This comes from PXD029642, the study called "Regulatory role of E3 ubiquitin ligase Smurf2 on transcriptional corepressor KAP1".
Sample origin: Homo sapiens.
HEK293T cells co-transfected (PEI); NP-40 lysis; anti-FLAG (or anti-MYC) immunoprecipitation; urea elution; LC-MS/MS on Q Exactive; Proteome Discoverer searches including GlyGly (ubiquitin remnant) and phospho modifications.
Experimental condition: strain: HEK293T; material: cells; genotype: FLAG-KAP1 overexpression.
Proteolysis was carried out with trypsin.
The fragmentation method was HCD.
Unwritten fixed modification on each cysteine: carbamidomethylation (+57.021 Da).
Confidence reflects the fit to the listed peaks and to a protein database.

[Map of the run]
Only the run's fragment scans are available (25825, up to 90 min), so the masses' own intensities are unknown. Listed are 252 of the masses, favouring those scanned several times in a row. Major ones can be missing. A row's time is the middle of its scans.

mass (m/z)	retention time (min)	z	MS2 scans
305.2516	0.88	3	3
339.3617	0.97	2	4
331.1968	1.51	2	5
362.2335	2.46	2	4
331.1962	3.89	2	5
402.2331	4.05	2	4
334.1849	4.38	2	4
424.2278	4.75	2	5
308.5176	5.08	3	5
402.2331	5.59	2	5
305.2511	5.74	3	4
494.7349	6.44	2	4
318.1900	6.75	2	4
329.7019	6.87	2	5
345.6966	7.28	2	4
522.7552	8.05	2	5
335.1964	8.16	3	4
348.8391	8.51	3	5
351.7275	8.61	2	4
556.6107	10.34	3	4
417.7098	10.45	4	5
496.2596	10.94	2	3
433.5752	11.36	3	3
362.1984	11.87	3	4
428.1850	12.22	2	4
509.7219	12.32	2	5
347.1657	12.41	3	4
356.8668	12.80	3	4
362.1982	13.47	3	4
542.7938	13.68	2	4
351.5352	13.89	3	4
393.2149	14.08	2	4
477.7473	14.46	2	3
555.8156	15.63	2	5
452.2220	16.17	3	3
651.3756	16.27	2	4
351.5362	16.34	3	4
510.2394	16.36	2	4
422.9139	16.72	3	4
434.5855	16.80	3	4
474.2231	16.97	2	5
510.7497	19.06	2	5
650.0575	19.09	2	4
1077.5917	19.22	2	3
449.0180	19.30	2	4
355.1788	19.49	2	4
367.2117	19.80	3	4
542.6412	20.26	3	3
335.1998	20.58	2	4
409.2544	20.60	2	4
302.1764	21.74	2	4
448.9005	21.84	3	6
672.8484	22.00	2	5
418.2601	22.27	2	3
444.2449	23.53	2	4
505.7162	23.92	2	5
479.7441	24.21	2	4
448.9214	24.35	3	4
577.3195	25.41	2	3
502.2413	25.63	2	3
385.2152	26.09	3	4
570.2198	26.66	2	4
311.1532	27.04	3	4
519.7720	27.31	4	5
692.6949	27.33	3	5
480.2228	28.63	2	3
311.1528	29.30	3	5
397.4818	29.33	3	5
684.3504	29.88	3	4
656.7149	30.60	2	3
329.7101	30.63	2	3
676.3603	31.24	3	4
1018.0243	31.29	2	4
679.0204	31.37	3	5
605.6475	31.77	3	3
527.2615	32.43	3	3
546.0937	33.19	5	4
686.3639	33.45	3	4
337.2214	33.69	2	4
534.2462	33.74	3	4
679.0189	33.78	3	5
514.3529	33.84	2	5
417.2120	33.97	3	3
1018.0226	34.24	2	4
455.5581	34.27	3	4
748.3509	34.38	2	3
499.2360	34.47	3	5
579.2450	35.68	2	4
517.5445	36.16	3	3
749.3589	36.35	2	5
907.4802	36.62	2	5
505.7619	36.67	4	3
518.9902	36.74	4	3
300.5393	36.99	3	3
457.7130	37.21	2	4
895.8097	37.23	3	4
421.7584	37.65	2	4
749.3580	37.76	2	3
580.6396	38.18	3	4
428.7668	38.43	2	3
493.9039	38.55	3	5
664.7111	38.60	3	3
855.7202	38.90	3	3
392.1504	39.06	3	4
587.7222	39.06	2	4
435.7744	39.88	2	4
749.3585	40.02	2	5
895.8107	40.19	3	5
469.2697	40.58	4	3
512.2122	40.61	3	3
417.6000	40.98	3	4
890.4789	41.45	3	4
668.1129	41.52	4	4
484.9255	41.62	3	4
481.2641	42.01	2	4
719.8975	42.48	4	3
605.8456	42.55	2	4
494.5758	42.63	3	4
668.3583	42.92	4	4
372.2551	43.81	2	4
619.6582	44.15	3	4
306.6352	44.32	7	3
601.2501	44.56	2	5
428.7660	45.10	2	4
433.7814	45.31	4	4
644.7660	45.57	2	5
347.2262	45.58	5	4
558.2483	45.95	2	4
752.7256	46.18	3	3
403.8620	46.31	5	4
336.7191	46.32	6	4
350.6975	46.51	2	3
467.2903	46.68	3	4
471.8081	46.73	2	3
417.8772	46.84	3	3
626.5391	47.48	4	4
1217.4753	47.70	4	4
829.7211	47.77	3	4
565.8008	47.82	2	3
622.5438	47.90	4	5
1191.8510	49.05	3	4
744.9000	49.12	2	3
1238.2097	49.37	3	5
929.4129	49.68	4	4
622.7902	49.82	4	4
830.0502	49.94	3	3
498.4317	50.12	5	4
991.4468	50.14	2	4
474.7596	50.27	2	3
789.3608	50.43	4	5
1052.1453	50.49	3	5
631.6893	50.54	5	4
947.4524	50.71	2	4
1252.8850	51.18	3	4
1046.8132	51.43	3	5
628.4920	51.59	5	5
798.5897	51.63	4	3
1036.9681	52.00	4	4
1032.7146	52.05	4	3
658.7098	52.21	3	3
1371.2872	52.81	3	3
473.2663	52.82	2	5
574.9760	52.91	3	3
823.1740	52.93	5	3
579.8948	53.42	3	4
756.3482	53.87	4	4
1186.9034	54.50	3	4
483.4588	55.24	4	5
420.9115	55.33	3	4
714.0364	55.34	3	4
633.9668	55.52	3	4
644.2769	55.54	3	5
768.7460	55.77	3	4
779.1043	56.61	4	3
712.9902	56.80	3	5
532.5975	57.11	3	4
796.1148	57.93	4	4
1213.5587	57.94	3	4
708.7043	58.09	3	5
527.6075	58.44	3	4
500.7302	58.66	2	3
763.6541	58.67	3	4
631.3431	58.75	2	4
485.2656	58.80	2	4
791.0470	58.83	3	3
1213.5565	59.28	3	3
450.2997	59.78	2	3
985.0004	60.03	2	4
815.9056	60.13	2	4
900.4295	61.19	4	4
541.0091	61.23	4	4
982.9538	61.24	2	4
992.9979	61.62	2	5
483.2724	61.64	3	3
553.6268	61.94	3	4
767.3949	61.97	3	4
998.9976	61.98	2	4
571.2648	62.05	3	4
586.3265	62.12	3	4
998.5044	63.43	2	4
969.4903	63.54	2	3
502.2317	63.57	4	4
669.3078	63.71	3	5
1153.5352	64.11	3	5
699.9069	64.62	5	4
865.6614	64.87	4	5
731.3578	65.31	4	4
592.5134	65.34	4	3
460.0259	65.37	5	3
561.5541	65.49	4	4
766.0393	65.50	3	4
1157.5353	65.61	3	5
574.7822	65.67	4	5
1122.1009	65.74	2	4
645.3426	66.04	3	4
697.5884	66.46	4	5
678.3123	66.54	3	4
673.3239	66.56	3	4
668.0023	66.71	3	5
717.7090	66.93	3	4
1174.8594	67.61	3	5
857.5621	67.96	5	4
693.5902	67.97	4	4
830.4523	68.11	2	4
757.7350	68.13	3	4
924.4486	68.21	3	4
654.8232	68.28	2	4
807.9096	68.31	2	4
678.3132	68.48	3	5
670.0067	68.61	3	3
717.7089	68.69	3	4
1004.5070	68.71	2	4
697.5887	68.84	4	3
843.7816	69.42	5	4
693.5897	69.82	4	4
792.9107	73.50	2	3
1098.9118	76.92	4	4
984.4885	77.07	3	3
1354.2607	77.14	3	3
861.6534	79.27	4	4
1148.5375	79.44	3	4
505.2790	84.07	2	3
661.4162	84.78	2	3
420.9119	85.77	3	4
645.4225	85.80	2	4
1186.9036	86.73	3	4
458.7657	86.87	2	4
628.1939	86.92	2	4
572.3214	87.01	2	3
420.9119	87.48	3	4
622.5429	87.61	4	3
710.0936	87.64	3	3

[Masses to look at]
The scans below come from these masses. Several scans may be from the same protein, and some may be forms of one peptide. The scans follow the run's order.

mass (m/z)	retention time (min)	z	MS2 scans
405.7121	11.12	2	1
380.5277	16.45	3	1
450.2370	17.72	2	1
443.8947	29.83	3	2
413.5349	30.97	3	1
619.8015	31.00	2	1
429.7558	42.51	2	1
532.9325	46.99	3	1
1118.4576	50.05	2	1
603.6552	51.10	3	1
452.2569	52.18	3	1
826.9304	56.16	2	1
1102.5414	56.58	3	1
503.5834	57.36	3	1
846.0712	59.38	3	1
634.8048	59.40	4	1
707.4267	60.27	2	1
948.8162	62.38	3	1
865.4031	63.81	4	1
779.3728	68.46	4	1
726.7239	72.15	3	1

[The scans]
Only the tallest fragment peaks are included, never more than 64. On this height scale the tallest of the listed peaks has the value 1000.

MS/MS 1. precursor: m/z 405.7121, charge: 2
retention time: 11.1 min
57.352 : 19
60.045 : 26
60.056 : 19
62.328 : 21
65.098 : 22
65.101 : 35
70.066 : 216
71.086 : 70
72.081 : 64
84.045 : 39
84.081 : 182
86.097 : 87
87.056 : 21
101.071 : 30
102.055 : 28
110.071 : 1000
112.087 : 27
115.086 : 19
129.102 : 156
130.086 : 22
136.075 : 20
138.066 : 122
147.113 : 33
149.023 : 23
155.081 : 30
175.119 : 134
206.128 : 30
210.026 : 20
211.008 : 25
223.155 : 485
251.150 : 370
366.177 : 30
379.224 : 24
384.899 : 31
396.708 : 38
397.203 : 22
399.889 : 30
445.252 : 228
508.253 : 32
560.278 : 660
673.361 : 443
Candidates: {"HLDAAQR": "90%"}
Protein: Zinc finger protein 485 (ZNF485, Q8NCK3)
Peak identities: {"84.045": "immonium Q-NH3", "86.097": "immonium L/I", "101.071": "immonium Q", "110.071": "immonium H", "112.087": "immonium R-NH3", "175.119": "y1", "223.155": "a2", "251.150": "b2", "366.177": "b3", "396.708": "p-H2O²⁺", "397.203": "p-NH3²⁺", "445.252": "y4", "508.253": "b5", "560.278": "y5", "673.361": "y6"}

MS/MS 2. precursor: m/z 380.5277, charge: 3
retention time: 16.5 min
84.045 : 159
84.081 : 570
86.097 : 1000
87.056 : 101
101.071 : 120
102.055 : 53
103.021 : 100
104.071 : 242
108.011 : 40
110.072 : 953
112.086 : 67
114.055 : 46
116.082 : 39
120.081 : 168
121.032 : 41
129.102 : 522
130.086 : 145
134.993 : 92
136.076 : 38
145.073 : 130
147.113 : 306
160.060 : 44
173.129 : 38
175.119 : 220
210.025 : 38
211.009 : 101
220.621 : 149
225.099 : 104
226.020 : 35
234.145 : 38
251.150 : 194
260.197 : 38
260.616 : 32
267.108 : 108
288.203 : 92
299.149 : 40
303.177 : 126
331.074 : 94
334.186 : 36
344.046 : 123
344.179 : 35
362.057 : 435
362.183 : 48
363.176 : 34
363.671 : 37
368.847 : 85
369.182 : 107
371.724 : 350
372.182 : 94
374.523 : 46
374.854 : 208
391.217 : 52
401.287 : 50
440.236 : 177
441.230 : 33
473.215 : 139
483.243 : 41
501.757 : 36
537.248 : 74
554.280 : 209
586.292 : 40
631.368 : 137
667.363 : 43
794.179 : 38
Candidates: {"HSTFINHQR": "99%"}
Protein: Zinc finger protein 485 (ZNF485, Q8NCK3)
Peak identities: {"84.045": "immonium Q-NH3", "86.097": "immonium L/I", "87.056": "immonium N", "101.071": "immonium Q", "110.072": "immonium H", "112.086": "immonium R-NH3", "120.081": "immonium F", "175.119": "y1", "220.621": "y3²⁺", "225.099": "b2", "303.177": "y2", "334.186": "y5²⁺", "374.523": "p-H2O³⁺", "374.854": "p-NH3³⁺", "440.236": "y3", "473.215": "b4", "501.757": "y8²⁺", "537.248": "y4-NH3", "554.280": "y4", "586.292": "b5", "667.363": "y5"}

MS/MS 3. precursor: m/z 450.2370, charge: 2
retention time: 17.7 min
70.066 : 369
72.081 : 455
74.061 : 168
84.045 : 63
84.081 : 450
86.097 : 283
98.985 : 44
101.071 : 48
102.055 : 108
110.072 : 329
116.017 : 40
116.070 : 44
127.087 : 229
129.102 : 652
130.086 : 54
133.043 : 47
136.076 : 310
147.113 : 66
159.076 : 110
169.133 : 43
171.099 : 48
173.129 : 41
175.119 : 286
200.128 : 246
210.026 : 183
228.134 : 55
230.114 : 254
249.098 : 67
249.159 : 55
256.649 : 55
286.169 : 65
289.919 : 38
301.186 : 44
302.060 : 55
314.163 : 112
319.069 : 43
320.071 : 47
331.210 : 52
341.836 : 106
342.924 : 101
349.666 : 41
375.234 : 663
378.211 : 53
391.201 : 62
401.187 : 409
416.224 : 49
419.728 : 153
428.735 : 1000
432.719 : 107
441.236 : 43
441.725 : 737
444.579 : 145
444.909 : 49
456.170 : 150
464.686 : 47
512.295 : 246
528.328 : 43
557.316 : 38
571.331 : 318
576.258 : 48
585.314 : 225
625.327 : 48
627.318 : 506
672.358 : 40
Candidates: no confident match

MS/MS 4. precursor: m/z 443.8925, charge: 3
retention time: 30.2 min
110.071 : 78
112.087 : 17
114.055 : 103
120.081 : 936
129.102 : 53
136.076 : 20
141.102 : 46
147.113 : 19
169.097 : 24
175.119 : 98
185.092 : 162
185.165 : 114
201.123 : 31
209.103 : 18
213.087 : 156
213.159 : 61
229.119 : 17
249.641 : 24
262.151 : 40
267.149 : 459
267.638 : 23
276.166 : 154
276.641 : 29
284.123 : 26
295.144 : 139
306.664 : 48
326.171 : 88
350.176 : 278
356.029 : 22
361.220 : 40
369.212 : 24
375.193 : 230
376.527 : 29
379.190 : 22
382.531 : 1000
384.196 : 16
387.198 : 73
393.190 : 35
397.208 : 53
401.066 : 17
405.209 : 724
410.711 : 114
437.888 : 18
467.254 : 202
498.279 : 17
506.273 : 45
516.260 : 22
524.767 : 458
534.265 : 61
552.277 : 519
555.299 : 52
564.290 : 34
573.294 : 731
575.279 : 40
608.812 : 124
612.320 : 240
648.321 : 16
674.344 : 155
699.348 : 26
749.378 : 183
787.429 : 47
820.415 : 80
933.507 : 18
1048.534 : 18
Candidates: {"(ac)-AAPDLAHGGHVSR": "99%"}
Protein: Zinc finger protein 778 (ZNF778, Q96MU6)
Peak identities: {"110.071": "immonium H", "112.087": "immonium R-NH3", "114.055": "b1", "175.119": "y1", "185.092": "b2", "249.641": "y4²⁺", "262.151": "y2", "284.123": "int. APD", "306.664": "y6²⁺", "326.171": "int. PDL", "361.220": "y3", "375.193": "y7²⁺", "382.531": "y11³⁺", "397.208": "int. APDL", "410.711": "y8²⁺", "437.888": "p-H2O³⁺", "467.254": "y9²⁺", "498.279": "y4", "524.767": "y10²⁺", "534.265": "int. PDLAH", "555.299": "y5", "564.290": "y11-H2O²⁺", "573.294": "y11²⁺", "608.812": "y12²⁺", "612.320": "y6", "749.378": "y7", "820.415": "y8", "933.507": "y9", "1048.534": "y10"}

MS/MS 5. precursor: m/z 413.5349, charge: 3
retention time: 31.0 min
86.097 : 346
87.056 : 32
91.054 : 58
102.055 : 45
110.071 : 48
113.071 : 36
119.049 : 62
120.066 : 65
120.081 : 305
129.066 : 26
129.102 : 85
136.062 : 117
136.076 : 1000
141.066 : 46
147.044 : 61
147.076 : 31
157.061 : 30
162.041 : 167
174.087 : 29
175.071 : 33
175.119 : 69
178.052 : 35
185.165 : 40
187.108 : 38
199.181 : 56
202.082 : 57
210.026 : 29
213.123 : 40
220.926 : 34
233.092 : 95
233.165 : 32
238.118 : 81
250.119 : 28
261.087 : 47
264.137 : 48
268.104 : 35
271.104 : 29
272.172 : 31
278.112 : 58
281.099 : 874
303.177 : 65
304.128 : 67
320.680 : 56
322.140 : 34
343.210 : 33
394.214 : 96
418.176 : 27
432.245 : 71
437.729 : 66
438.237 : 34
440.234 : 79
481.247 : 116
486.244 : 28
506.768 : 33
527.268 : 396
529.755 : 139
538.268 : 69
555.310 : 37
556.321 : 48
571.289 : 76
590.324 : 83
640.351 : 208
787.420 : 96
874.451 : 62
Candidates: {"YNSSFISHQR": "99%"}
Protein: Zinc finger protein 485 (ZNF485, Q8NCK3)
Peak identities: {"86.097": "immonium L/I", "87.056": "immonium N", "110.071": "immonium H", "120.081": "immonium F", "136.076": "immonium Y", "147.076": "int. SS-CO", "157.061": "int. SS-H2O", "174.087": "int. NS-CO", "175.071": "int. SS", "175.119": "y1", "202.082": "int. NS", "250.119": "a2", "261.087": "b2-NH3", "264.137": "y4²⁺", "278.112": "b2", "303.177": "y2", "304.128": "int. SSF-H2O", "320.680": "y5²⁺", "322.140": "int. SSF", "394.214": "y6²⁺", "437.729": "y7²⁺", "440.234": "y3", "481.247": "y8²⁺", "527.268": "y4", "529.755": "y9-NH3²⁺", "538.268": "y9²⁺", "640.351": "y5", "787.420": "y6", "874.451": "y7"}

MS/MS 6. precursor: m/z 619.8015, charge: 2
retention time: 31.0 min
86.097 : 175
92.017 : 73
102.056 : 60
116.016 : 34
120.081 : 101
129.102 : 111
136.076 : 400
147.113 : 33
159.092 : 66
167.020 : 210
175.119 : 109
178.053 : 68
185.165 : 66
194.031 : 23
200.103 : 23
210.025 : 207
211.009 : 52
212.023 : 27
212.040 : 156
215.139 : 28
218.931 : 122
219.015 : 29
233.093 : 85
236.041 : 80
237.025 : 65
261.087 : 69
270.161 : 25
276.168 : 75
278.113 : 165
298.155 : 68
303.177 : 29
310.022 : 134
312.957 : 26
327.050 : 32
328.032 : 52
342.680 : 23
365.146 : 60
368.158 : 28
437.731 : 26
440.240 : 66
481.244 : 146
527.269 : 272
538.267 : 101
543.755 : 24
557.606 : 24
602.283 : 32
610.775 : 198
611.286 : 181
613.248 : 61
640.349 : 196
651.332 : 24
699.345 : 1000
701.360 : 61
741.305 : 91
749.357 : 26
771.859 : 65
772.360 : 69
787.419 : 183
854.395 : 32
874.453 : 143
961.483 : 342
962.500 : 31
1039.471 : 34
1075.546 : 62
The same neutral mass as scan 5, at another charge and at about the same time. Shared peaks include scan 5's y3, y4, y5, y6, y7, y7²⁺, y8²⁺ and y9²⁺.
Candidates: {"YNSSFISHQR": "99%"}
Protein: Zinc finger protein 485 (ZNF485, Q8NCK3)
Peak identities: {"86.097": "immonium L/I", "120.081": "immonium F", "136.076": "immonium Y", "175.119": "y1", "261.087": "b2-NH3", "278.113": "b2", "303.177": "y2", "365.146": "b3", "437.731": "y7²⁺", "440.240": "y3", "481.244": "y8²⁺", "527.269": "y4", "538.267": "y9²⁺", "611.286": "p-NH3²⁺", "640.349": "y5", "787.419": "y6", "874.453": "y7", "961.483": "y8"}

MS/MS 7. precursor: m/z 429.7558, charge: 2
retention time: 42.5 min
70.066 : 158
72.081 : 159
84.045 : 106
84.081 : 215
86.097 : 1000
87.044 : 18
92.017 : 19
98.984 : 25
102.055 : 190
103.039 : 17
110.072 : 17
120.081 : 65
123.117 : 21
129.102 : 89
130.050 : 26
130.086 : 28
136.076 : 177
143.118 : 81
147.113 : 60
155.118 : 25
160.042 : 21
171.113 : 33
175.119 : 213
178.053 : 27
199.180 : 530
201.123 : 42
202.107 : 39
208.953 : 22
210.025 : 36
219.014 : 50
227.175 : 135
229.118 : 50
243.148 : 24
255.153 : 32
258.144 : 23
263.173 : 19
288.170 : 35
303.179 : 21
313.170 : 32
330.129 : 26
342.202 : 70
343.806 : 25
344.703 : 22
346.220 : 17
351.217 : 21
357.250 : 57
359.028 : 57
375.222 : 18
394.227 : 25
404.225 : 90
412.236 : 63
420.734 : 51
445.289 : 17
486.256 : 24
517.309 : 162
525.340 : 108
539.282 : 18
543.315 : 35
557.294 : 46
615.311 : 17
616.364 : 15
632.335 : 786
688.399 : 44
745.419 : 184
Candidates: {"LLDLTQR": "99%"}
Protein: Zinc finger protein 227 (ZNF227, Q86WZ6) (or a close relative)
Peak identities: {"84.045": "immonium Q-NH3", "86.097": "immonium L/I", "175.119": "y1", "199.180": "a2", "201.123": "int. LD-CO", "227.175": "b2", "229.118": "int. LD", "303.179": "y2", "342.202": "b3", "404.225": "y3", "517.309": "y4", "615.311": "y5-NH3", "632.335": "y5", "745.419": "y6"}

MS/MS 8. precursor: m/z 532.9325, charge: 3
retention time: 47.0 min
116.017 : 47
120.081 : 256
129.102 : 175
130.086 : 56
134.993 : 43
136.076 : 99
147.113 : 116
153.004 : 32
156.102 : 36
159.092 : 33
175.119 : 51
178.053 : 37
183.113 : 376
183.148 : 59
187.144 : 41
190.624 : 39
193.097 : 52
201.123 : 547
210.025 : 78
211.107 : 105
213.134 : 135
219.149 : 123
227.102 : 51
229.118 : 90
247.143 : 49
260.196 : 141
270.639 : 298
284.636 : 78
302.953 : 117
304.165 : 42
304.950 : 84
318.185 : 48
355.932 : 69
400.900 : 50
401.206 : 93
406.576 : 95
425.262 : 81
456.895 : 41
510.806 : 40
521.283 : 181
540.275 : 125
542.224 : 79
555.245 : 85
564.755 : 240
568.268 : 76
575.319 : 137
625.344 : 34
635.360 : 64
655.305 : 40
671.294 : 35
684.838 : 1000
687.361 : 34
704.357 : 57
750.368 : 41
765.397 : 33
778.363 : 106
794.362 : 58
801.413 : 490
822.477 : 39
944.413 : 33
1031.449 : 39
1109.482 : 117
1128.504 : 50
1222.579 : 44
Candidates: {"EVPRGPCPEWELK": "99%"}
Protein: Zinc finger protein 74 (ZNF74, Q16587)
Peak identities: {"129.102": "y1-H2O", "130.086": "y1-NH3", "147.113": "y1", "159.092": "immonium W", "201.123": "a2", "211.107": "b2-H2O", "227.102": "int. PE", "229.118": "b2", "260.196": "y2", "401.206": "y6²⁺", "456.895": "y11³⁺", "521.283": "b5-H2O", "542.224": "int. PEWE", "568.268": "int. PRGPC", "575.319": "y4", "655.305": "int. PEWEL", "684.838": "y11²⁺", "704.357": "y5", "778.363": "b7-H2O", "801.413": "y6", "944.413": "y7-NH3"}

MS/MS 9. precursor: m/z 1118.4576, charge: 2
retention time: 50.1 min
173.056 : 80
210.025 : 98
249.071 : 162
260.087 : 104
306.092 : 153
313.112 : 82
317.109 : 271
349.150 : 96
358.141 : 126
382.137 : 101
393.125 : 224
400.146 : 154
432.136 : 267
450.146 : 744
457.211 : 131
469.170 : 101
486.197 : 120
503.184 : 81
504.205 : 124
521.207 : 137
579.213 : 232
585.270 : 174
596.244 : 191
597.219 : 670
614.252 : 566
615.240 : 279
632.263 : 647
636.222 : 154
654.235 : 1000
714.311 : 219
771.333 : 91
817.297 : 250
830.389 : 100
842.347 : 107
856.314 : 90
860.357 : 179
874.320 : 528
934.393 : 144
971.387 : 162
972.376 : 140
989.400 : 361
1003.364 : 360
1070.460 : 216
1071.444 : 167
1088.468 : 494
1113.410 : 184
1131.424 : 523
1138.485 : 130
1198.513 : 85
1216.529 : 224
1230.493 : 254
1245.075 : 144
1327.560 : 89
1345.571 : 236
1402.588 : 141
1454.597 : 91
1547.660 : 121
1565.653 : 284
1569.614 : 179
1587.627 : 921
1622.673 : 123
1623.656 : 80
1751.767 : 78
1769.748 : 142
Candidates: no peptide assigned

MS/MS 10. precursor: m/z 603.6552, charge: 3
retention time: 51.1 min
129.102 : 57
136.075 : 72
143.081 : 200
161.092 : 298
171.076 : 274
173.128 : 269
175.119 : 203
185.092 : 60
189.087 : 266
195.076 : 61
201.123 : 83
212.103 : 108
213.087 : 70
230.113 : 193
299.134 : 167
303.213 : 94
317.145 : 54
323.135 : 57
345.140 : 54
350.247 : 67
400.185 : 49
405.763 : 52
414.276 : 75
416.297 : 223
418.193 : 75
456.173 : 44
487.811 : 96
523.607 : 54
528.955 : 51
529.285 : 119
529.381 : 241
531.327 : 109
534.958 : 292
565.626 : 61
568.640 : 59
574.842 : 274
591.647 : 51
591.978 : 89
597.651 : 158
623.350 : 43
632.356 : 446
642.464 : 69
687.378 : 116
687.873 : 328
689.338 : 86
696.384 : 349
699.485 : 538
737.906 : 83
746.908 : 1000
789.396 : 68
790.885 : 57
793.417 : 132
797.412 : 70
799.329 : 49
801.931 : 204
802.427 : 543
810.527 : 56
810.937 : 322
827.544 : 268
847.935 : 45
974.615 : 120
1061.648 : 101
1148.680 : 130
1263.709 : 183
Candidates: {"STQTQDSSFQGLILKR": "99%"}
Protein: Zinc finger protein 354A (ZNF354A, O60765)
Peak identities: {"161.092": "a2", "171.076": "b2-H2O", "175.119": "y1", "189.087": "b2", "212.103": "int. TQ-H2O", "230.113": "int. TQ", "299.134": "b3-H2O", "303.213": "y2", "317.145": "b3", "345.140": "int. TQD", "350.247": "y6²⁺", "400.185": "b4-H2O", "405.763": "y7-NH3²⁺", "414.276": "y7²⁺", "416.297": "y3", "418.193": "b4", "487.811": "y8²⁺", "529.381": "y4", "531.327": "y9²⁺", "574.842": "y10²⁺", "597.651": "p-H2O³⁺", "623.350": "y11-H2O²⁺", "632.356": "y11²⁺", "642.464": "y5", "687.378": "y12-H2O²⁺", "687.873": "y12-NH3²⁺", "696.384": "y12²⁺", "699.485": "y6", "737.906": "y13-H2O²⁺", "746.908": "y13²⁺", "801.931": "y14-H2O²⁺", "802.427": "y14-NH3²⁺", "810.937": "y14²⁺", "827.544": "y7", "974.615": "y8", "1061.648": "y9", "1148.680": "y10", "1263.709": "y11"}

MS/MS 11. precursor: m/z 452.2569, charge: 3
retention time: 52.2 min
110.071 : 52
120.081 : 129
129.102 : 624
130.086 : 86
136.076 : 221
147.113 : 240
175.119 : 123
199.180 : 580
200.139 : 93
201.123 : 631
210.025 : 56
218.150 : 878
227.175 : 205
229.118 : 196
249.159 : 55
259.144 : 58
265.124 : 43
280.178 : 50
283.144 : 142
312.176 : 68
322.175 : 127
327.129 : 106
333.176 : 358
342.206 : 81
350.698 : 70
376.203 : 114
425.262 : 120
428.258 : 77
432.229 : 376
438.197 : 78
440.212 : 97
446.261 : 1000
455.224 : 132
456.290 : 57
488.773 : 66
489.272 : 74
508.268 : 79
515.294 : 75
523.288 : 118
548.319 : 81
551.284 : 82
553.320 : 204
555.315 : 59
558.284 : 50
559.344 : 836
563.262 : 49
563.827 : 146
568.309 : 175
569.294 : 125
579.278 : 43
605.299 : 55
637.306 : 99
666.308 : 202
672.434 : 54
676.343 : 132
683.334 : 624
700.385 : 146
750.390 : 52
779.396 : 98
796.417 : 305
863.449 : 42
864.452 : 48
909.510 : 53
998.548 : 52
Candidates: {"DIKPDNLLLDAK": "99%"}
Protein: Serine/threonine-protein kinase 38-like (STK38L, Q9Y2H1)
Peak identities: {"129.102": "y1-H2O", "130.086": "y1-NH3", "147.113": "y1", "199.180": "int. LL-CO", "200.139": "y2-H2O", "201.123": "a2", "218.150": "y2", "227.175": "int. LL", "229.118": "b2", "280.178": "y5²⁺", "327.129": "int. PDN", "333.176": "y3", "440.212": "int. PDNL", "446.261": "y4", "455.224": "int. KPDN", "551.284": "b5-H2O", "555.315": "y10-NH3²⁺", "559.344": "y5", "563.827": "y10²⁺", "569.294": "b5", "666.308": "b6-NH3", "672.434": "y6", "683.334": "b6", "779.396": "b7-NH3", "796.417": "b7", "909.510": "b8", "998.548": "y9"}

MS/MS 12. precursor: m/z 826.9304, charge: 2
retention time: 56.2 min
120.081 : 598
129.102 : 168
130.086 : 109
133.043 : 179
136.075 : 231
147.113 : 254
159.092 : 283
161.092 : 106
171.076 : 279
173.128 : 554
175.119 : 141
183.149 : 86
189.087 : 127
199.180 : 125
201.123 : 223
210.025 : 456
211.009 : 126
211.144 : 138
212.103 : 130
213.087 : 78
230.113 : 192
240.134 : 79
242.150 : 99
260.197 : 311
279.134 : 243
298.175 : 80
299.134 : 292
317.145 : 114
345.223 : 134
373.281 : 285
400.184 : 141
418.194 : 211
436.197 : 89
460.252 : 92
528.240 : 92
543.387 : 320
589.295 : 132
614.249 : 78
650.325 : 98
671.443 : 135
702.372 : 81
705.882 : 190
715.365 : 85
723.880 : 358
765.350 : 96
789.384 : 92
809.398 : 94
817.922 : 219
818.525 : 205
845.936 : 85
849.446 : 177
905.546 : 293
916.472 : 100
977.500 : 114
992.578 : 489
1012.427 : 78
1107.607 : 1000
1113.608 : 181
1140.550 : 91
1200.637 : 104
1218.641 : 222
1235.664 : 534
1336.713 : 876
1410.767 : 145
Relative to scan 10, this peptide measures about 156.10 Da lighter. Shared peaks include scan 10's b2, b3 and b4. Shifted by that mass: that scan's y2 to 147.113 (y1 here), y3 to 260.197 (y2 here), y4 to 373.281 (y3 here), y6 to 543.387 (y5 here), y7 to 671.443 (y6 here).
Candidates: {"STQTQDSSFQGLILK": "99%"}
Protein: Zinc finger protein 354A (ZNF354A, O60765)
Peak identities: {"120.081": "immonium F", "129.102": "y1-H2O", "130.086": "y1-NH3", "147.113": "y1", "161.092": "a2", "171.076": "b2-H2O", "189.087": "b2", "212.103": "int. TQ-H2O", "230.113": "int. TQ", "260.197": "y2", "299.134": "b3-H2O", "317.145": "b3", "373.281": "y3", "400.184": "b4-H2O", "418.194": "b4", "528.240": "b5-H2O", "543.387": "y5", "671.443": "y6", "723.880": "y13-H2O²⁺", "817.922": "p-H2O²⁺", "905.546": "y8", "992.578": "y9", "1107.607": "y10", "1218.641": "y11-NH3", "1235.664": "y11", "1336.713": "y12"}

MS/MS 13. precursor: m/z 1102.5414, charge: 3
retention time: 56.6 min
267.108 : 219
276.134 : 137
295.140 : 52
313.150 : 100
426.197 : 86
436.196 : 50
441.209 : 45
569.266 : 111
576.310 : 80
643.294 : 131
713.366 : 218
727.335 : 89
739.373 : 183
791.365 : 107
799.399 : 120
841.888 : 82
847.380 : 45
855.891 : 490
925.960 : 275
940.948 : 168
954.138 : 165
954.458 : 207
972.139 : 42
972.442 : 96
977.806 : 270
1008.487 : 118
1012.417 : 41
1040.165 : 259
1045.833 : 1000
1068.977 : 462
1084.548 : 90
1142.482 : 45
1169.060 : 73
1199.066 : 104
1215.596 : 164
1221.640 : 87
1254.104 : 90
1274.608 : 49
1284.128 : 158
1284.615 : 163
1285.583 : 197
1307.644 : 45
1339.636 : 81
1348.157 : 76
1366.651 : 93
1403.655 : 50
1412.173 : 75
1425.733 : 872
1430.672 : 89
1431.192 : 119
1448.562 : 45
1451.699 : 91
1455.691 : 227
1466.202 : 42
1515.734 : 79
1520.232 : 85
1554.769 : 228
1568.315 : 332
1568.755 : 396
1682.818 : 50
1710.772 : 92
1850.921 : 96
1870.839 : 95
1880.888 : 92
Candidates: {"AVPSQQQGICKEEPAQEPIMERPLGGAQAW": "90%"}
Protein: Zinc finger protein 74 (ZNF74, Q16587)
Peak identities: {"276.134": "y2", "295.140": "int. PSQ-H2O", "313.150": "int. PSQ", "426.197": "int. EPAQ", "441.209": "int. PSQQ", "569.266": "int. PSQQQ", "713.366": "y13²⁺", "739.373": "b7", "799.399": "y8", "925.960": "y17²⁺", "940.948": "b17²⁺", "1045.833": "y28³⁺", "1084.548": "y10", "1199.066": "y21²⁺", "1215.596": "y11", "1254.104": "b22²⁺", "1284.128": "y23²⁺", "1339.636": "y24-NH3²⁺", "1348.157": "y24²⁺", "1403.655": "y25-NH3²⁺", "1412.173": "y25²⁺", "1425.733": "y13", "1451.699": "b27²⁺", "1455.691": "b13", "1515.734": "b28²⁺", "1554.769": "y14", "1682.818": "y15", "1850.921": "y17", "1880.888": "b17"}

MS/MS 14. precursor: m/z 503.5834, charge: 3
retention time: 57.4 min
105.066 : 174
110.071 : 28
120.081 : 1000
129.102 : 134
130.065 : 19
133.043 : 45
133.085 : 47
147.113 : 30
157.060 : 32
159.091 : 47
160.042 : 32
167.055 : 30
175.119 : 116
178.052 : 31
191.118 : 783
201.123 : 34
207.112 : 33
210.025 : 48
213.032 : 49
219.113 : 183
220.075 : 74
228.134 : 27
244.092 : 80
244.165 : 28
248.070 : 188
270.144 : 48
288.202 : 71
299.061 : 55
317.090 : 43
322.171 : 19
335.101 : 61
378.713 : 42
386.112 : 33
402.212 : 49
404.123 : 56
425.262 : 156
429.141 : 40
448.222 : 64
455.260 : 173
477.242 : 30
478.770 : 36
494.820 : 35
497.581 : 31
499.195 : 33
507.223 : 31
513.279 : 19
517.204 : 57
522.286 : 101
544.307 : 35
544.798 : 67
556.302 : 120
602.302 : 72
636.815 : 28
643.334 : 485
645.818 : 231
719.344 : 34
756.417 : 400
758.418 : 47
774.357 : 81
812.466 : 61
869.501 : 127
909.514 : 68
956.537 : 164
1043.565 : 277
Candidates: {"AFSCSSLLSMHLR": "99%"}
Protein: Zinc finger protein 74 (ZNF74, Q16587)
Peak identities: {"110.071": "immonium H", "120.081": "immonium F", "133.043": "immonium C(cam)", "175.119": "y1", "191.118": "a2", "201.123": "int. SL", "219.113": "b2", "220.075": "int. SC-CO", "248.070": "int. SC", "270.144": "y4-NH3²⁺", "288.202": "y2", "317.090": "int. SCS-H2O", "322.171": "y5²⁺", "335.101": "int. SCS", "378.713": "y6²⁺", "425.262": "y3", "478.770": "y8²⁺", "497.581": "p-H2O³⁺", "513.279": "y9-H2O²⁺", "522.286": "y9²⁺", "556.302": "y4", "602.302": "y10²⁺", "636.815": "y11-H2O²⁺", "643.334": "y5", "645.818": "y11²⁺", "756.417": "y6", "869.501": "y7", "956.537": "y8", "1043.565": "y9"}

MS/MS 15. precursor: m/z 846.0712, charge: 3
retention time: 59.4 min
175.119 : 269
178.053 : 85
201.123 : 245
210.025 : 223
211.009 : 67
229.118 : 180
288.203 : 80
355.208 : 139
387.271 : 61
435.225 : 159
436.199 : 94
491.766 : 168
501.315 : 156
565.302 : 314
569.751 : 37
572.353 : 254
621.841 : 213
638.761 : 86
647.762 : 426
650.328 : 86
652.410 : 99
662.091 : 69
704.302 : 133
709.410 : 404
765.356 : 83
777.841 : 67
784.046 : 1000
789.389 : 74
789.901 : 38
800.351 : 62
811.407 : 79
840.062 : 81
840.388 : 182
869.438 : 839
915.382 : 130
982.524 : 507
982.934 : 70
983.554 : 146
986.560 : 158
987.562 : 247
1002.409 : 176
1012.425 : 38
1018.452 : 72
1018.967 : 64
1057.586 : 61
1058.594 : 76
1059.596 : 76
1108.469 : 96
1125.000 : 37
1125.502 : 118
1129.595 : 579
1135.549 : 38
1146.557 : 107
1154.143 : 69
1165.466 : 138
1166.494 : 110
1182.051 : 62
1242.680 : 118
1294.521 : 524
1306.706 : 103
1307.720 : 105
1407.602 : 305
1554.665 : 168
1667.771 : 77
Candidates: {"ADARQEEDSYEIFICHANVIR": "99%"}
Protein: Serine/threonine-protein phosphatase PGAM5, mitochondrial (PGAM5, Q96HS1)
Peak identities: {"175.119": "y1", "288.203": "y2", "355.208": "y6²⁺", "387.271": "y3", "435.225": "y7²⁺", "491.766": "y8²⁺", "501.315": "y4", "565.302": "y9²⁺", "572.353": "y5", "621.841": "y10²⁺", "638.761": "b11-H2O²⁺", "647.762": "b11²⁺", "704.302": "b12²⁺", "709.410": "y6", "777.841": "b13²⁺", "784.046": "y19³⁺", "800.351": "b7", "811.407": "y13²⁺", "840.062": "p-H2O³⁺", "840.388": "p-NH3³⁺", "869.438": "y7", "915.382": "b8", "982.524": "y8", "982.934": "b16²⁺", "1002.409": "b9", "1018.452": "b17²⁺", "1125.000": "b19²⁺", "1129.595": "y9", "1165.466": "b10", "1242.680": "y10", "1294.521": "b11", "1407.602": "b12", "1554.665": "b13", "1667.771": "b14"}

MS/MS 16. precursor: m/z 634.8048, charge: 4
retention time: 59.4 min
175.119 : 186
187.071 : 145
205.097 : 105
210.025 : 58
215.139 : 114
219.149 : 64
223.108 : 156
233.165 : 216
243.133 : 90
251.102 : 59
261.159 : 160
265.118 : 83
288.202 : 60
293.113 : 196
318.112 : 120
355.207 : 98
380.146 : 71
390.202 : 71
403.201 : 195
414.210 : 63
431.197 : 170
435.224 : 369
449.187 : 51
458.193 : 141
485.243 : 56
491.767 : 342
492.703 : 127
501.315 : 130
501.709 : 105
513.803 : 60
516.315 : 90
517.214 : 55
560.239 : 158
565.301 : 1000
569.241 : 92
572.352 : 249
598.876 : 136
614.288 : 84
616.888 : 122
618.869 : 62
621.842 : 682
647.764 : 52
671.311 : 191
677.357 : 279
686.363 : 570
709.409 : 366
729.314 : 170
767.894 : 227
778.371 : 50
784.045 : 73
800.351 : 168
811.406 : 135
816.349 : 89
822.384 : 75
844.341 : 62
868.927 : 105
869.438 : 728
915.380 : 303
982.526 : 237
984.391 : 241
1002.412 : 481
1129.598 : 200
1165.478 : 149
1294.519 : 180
Same neutral mass as scan 15, in a different charge state and at about the same time. Shared peaks include that scan's y7²⁺, y8, y8²⁺, y9, y9²⁺, y10²⁺, y13²⁺ and y19³⁺.
Candidates: {"ADARQEEDSYEIFICHANVIR": "99%"}
Protein: Serine/threonine-protein phosphatase PGAM5, mitochondrial (PGAM5, Q96HS1)
Peak identities: {"175.119": "y1", "187.071": "b2", "215.139": "int. EI-CO", "223.108": "int. SY-CO", "233.165": "int. IF-CO", "243.133": "int. EI", "251.102": "int. SY", "261.159": "int. IF", "265.118": "int. YE-CO", "288.202": "y2", "293.113": "int. YE", "355.207": "y6²⁺", "380.146": "int. SYE", "390.202": "int. EIF", "414.210": "b4", "435.224": "y7²⁺", "449.187": "b8-H2O²⁺", "458.193": "b8²⁺", "485.243": "int. ARQE", "491.767": "y8²⁺", "492.703": "b9-H2O²⁺", "501.315": "y4", "501.709": "b9²⁺", "565.301": "y9²⁺", "572.352": "y5", "621.842": "y10²⁺", "647.764": "b11²⁺", "671.311": "b6", "677.357": "y11-H2O²⁺", "686.363": "y11²⁺", "709.409": "y6", "767.894": "y12²⁺", "784.045": "y19³⁺", "800.351": "b7", "811.406": "y13²⁺", "822.384": "y20³⁺", "868.927": "y14²⁺", "869.438": "y7", "915.380": "b8", "982.526": "y8", "1002.412": "b9", "1129.598": "y9", "1165.478": "b10", "1294.519": "b11"}

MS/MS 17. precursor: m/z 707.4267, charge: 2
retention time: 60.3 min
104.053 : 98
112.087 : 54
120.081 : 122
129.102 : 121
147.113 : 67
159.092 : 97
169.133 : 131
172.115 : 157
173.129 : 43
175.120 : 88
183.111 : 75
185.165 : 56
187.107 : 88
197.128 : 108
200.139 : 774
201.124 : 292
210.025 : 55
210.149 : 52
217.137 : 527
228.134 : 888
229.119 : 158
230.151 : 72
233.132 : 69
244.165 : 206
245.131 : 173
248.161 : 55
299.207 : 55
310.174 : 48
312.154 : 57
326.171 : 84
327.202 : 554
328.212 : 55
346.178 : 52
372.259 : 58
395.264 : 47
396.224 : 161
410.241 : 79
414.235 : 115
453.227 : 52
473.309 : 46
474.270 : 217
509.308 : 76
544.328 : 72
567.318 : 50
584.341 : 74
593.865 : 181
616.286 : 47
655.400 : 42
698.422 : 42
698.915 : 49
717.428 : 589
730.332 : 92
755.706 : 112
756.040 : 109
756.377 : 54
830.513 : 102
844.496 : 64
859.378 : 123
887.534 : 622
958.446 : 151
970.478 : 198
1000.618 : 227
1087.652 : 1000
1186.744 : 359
Candidates: {"NLVSLGLPFTKPK": "99%"}
Protein: Zinc finger protein 354A (ZNF354A, O60765)
Peak identities: {"120.081": "immonium F", "129.102": "y1-H2O", "147.113": "y1", "173.129": "int. SL-CO", "183.111": "int. SL-H2O", "187.107": "int. VS", "200.139": "a2", "201.124": "int. SL", "228.134": "b2", "230.151": "int. TK", "244.165": "y2", "299.207": "a3", "310.174": "b3-NH3", "327.202": "b3", "346.178": "int. PFT", "372.259": "y3", "396.224": "b4-H2O", "414.235": "b4", "473.309": "y4", "474.270": "int. PFTK", "509.308": "b5-H2O", "544.328": "y10²⁺", "567.318": "b6-NH3", "584.341": "b6", "593.865": "y11²⁺", "698.422": "p-H2O²⁺", "698.915": "p-NH3²⁺", "717.428": "y6", "830.513": "y7", "887.534": "y8", "1000.618": "y9", "1087.652": "y10"}

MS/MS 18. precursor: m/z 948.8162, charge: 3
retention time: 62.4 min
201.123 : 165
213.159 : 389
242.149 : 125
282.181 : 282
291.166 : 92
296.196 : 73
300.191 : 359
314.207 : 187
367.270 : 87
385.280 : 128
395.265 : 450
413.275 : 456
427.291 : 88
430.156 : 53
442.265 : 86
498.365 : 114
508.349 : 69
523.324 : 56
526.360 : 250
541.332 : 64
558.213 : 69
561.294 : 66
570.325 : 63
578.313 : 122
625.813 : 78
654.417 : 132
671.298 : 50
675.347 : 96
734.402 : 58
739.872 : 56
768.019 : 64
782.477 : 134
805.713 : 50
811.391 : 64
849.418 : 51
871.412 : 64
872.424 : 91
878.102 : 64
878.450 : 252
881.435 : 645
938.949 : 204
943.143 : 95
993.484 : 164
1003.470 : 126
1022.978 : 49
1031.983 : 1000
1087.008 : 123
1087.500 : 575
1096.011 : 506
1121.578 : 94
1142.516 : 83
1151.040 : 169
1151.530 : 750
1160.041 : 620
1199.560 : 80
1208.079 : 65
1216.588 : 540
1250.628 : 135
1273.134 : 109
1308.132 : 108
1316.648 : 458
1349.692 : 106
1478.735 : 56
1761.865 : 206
Candidates: {"VISLLQQGEDPWEVEKDGSGVSSLGSK": "99%"}
Protein: Zinc finger protein 354A (ZNF354A, O60765)
Peak identities: {"201.123": "int. IS", "213.159": "b2", "242.149": "int. LQ", "282.181": "b3-H2O", "291.166": "y3", "296.196": "int. ISL-H2O", "300.191": "b3", "314.207": "int. ISL", "385.280": "a4", "395.265": "b4-H2O", "413.275": "b4", "427.291": "int. ISLL", "430.156": "int. QGED", "442.265": "int. SLLQ", "498.365": "a5", "508.349": "b5-H2O", "526.360": "b5", "561.294": "y12²⁺", "578.313": "y6", "625.813": "y13²⁺", "654.417": "b6", "675.347": "y14²⁺", "734.402": "y8", "739.872": "y15²⁺", "782.477": "b7", "872.424": "y17-H2O²⁺", "878.450": "y10", "881.435": "y17²⁺", "938.949": "y18²⁺", "943.143": "p-NH3³⁺", "993.484": "y11", "1003.470": "y19²⁺", "1022.978": "y20-H2O²⁺", "1031.983": "y20²⁺", "1087.008": "y21-H2O²⁺", "1087.500": "y21-NH3²⁺", "1096.011": "y21²⁺", "1121.578": "y12", "1151.040": "y22-H2O²⁺", "1151.530": "y22-NH3²⁺", "1160.041": "y22²⁺", "1216.588": "y23²⁺", "1250.628": "y13", "1273.134": "y24²⁺", "1308.132": "y25-NH3²⁺", "1316.648": "y25²⁺", "1349.692": "y14", "1478.735": "y15", "1761.865": "y17"}

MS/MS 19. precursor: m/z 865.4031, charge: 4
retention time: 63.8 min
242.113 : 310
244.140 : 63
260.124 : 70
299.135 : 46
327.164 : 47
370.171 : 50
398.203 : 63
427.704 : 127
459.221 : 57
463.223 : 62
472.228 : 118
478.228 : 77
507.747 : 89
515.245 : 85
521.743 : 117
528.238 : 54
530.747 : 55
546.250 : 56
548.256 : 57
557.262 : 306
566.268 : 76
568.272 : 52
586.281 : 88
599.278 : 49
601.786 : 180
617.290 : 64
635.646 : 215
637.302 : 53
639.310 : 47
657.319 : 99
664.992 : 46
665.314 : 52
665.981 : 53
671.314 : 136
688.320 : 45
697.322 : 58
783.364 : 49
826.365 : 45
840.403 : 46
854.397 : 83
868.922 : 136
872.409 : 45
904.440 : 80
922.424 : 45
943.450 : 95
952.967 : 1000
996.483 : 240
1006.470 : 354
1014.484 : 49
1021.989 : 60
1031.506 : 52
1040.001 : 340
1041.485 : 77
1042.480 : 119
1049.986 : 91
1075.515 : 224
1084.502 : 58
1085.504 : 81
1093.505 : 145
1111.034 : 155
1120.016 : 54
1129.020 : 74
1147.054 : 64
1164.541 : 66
Candidates: no confident match

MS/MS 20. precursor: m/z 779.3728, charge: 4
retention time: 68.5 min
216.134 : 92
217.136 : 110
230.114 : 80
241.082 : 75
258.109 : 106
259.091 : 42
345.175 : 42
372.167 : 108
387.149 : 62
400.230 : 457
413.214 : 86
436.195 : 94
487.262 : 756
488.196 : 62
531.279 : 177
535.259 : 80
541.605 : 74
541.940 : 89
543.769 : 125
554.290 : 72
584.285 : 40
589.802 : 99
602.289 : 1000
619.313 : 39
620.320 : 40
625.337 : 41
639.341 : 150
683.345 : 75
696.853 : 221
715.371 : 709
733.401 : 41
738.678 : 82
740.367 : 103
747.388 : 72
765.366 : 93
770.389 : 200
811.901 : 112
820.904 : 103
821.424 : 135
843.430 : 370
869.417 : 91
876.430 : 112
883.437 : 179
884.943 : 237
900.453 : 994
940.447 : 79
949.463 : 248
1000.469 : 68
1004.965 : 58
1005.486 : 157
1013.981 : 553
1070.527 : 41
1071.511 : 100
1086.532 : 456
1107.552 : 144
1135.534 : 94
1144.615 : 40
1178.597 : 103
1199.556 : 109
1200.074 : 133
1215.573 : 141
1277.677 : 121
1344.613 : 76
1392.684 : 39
Candidates: {"SKESVSFKDVAVDFTQEEWGQLDSPQR picked at isotope +2": "90%"}
Protein: Zinc finger protein 74 (ZNF74, Q16587)
Peak identities: {"216.134": "b2", "230.114": "int. TQ", "241.082": "int. EE-H2O", "258.109": "int. QE", "259.091": "int. EE", "345.175": "b3", "372.167": "int. WGQ", "387.149": "int. QEE", "400.230": "y3", "413.214": "y7-H2O²⁺", "487.262": "y4", "488.196": "int. TQEE", "531.279": "b5", "535.259": "y9-NH3²⁺", "543.769": "y9²⁺", "554.290": "b10²⁺", "584.285": "y5-H2O", "589.802": "b11²⁺", "602.289": "y5", "639.341": "b12²⁺", "696.853": "b13²⁺", "715.371": "y6", "765.366": "b7", "770.389": "b14²⁺", "811.901": "b15-H2O²⁺", "820.904": "b15²⁺", "843.430": "y7", "883.437": "y8-NH3", "884.943": "b16²⁺", "900.453": "y8", "940.447": "b17-H2O²⁺", "949.463": "b17²⁺", "1004.965": "b18-H2O²⁺", "1013.981": "b18²⁺", "1086.532": "y9", "1107.552": "b10", "1135.534": "b20²⁺", "1178.597": "b11", "1199.556": "b21²⁺", "1215.573": "y10", "1277.677": "b12", "1344.613": "y11", "1392.684": "b13"}

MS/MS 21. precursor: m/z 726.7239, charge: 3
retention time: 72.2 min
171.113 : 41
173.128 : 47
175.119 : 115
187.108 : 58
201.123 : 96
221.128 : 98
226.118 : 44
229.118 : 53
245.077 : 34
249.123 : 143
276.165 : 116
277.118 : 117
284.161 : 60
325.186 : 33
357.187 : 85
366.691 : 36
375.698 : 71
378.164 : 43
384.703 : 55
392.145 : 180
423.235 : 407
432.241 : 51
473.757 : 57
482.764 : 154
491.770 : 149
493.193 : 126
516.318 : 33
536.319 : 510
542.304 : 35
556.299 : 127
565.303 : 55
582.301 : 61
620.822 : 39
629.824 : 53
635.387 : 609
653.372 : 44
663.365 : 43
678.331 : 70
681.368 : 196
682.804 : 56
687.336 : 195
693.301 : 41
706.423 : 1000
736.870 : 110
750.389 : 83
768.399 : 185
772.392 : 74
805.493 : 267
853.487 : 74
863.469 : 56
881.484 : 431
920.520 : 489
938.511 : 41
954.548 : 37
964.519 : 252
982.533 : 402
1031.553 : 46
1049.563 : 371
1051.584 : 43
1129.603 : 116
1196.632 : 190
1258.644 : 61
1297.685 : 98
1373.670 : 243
Candidates: {"EARPQVSLTFEDVAVLFTR": "99%"}
Protein: Zinc finger protein 354A (ZNF354A, O60765)
Peak identities: {"171.113": "int. VA", "173.128": "int. SL-CO", "175.119": "y1", "187.108": "int. VS", "201.123": "int. SL", "221.128": "int. TF-CO", "226.118": "int. PQ", "245.077": "int. ED", "249.123": "int. TF", "276.165": "y2", "277.118": "int. FE", "325.186": "int. PQV", "357.187": "b3", "375.698": "b7-H2O²⁺", "378.164": "int. TFE", "384.703": "b7²⁺", "392.145": "int. FED", "423.235": "y3", "432.241": "b8-H2O²⁺", "482.764": "b9-H2O²⁺", "491.770": "b9²⁺", "493.193": "int. TFED", "536.319": "y4", "556.299": "b10-H2O²⁺", "565.303": "b10²⁺", "582.301": "b5", "620.822": "b11-H2O²⁺", "629.824": "b11²⁺", "635.387": "y5", "653.372": "a6", "678.331": "b12-H2O²⁺", "681.368": "b6", "687.336": "b12²⁺", "706.423": "y6", "736.870": "b13²⁺", "750.389": "b7-H2O", "768.399": "b7", "772.392": "b14²⁺", "805.493": "y7", "853.487": "a8", "863.469": "b8-H2O", "881.484": "b8", "920.520": "y8", "964.519": "b9-H2O", "982.533": "b9", "1031.553": "y9-H2O", "1049.563": "y9", "1129.603": "b10", "1196.632": "y10", "1258.644": "b11", "1297.685": "y11", "1373.670": "b12"}

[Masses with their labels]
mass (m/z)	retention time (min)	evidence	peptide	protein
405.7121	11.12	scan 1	HLDAAQR	ZNF485
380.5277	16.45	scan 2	HSTFINHQR	ZNF485
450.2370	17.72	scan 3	unlabelled	-
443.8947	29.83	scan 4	(ac)-AAPDLAHGGHVSR	ZNF778
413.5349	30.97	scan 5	YNSSFISHQR	ZNF485
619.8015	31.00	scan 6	YNSSFISHQR	ZNF485
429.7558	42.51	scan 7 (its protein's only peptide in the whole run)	LLDLTQR	ZNF227 (or a close relative) (rests on one peptide)
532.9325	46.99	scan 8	EVPRGPCPEWELK	ZNF74
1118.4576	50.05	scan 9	unlabelled	-
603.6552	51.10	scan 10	STQTQDSSFQGLILKR	ZNF354A
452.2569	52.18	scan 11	DIKPDNLLLDAK	STK38L
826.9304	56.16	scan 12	STQTQDSSFQGLILK	ZNF354A
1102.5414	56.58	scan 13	AVPSQQQGICKEEPAQEPIMERPLGGAQAW	ZNF74
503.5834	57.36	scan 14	AFSCSSLLSMHLR	ZNF74
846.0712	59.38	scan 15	ADARQEEDSYEIFICHANVIR	PGAM5
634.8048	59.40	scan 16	ADARQEEDSYEIFICHANVIR	PGAM5
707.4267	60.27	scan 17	NLVSLGLPFTKPK	ZNF354A
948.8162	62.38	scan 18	VISLLQQGEDPWEVEKDGSGVSSLGSK	ZNF354A
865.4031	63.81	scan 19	unlabelled	-
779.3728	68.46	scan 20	SKESVSFKDVAVDFTQEEWGQLDSPQR picked at isotope +2	ZNF74
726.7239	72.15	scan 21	EARPQVSLTFEDVAVLFTR	ZNF354A

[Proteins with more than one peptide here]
- Scans 1, 2, 5 and 6: 3 peptides of Zinc finger protein 485 (ZNF485, Q8NCK3). These scans cover residues 27-33, 141-150 and 198-206 of its 441 residues.
- Scans 8, 13, 14 and 20: 4 peptides of Zinc finger protein 74 (ZNF74, Q16587). These scans cover residues 39-65, 107-149 and 340-352 of its 644 residues.
- Scans 10, 12, 17, 18 and 21: 5 peptides of Zinc finger protein 354A (ZNF354A, O60765). These scans cover residues 7-25, 49-88 and 96-111 of its 605 residues.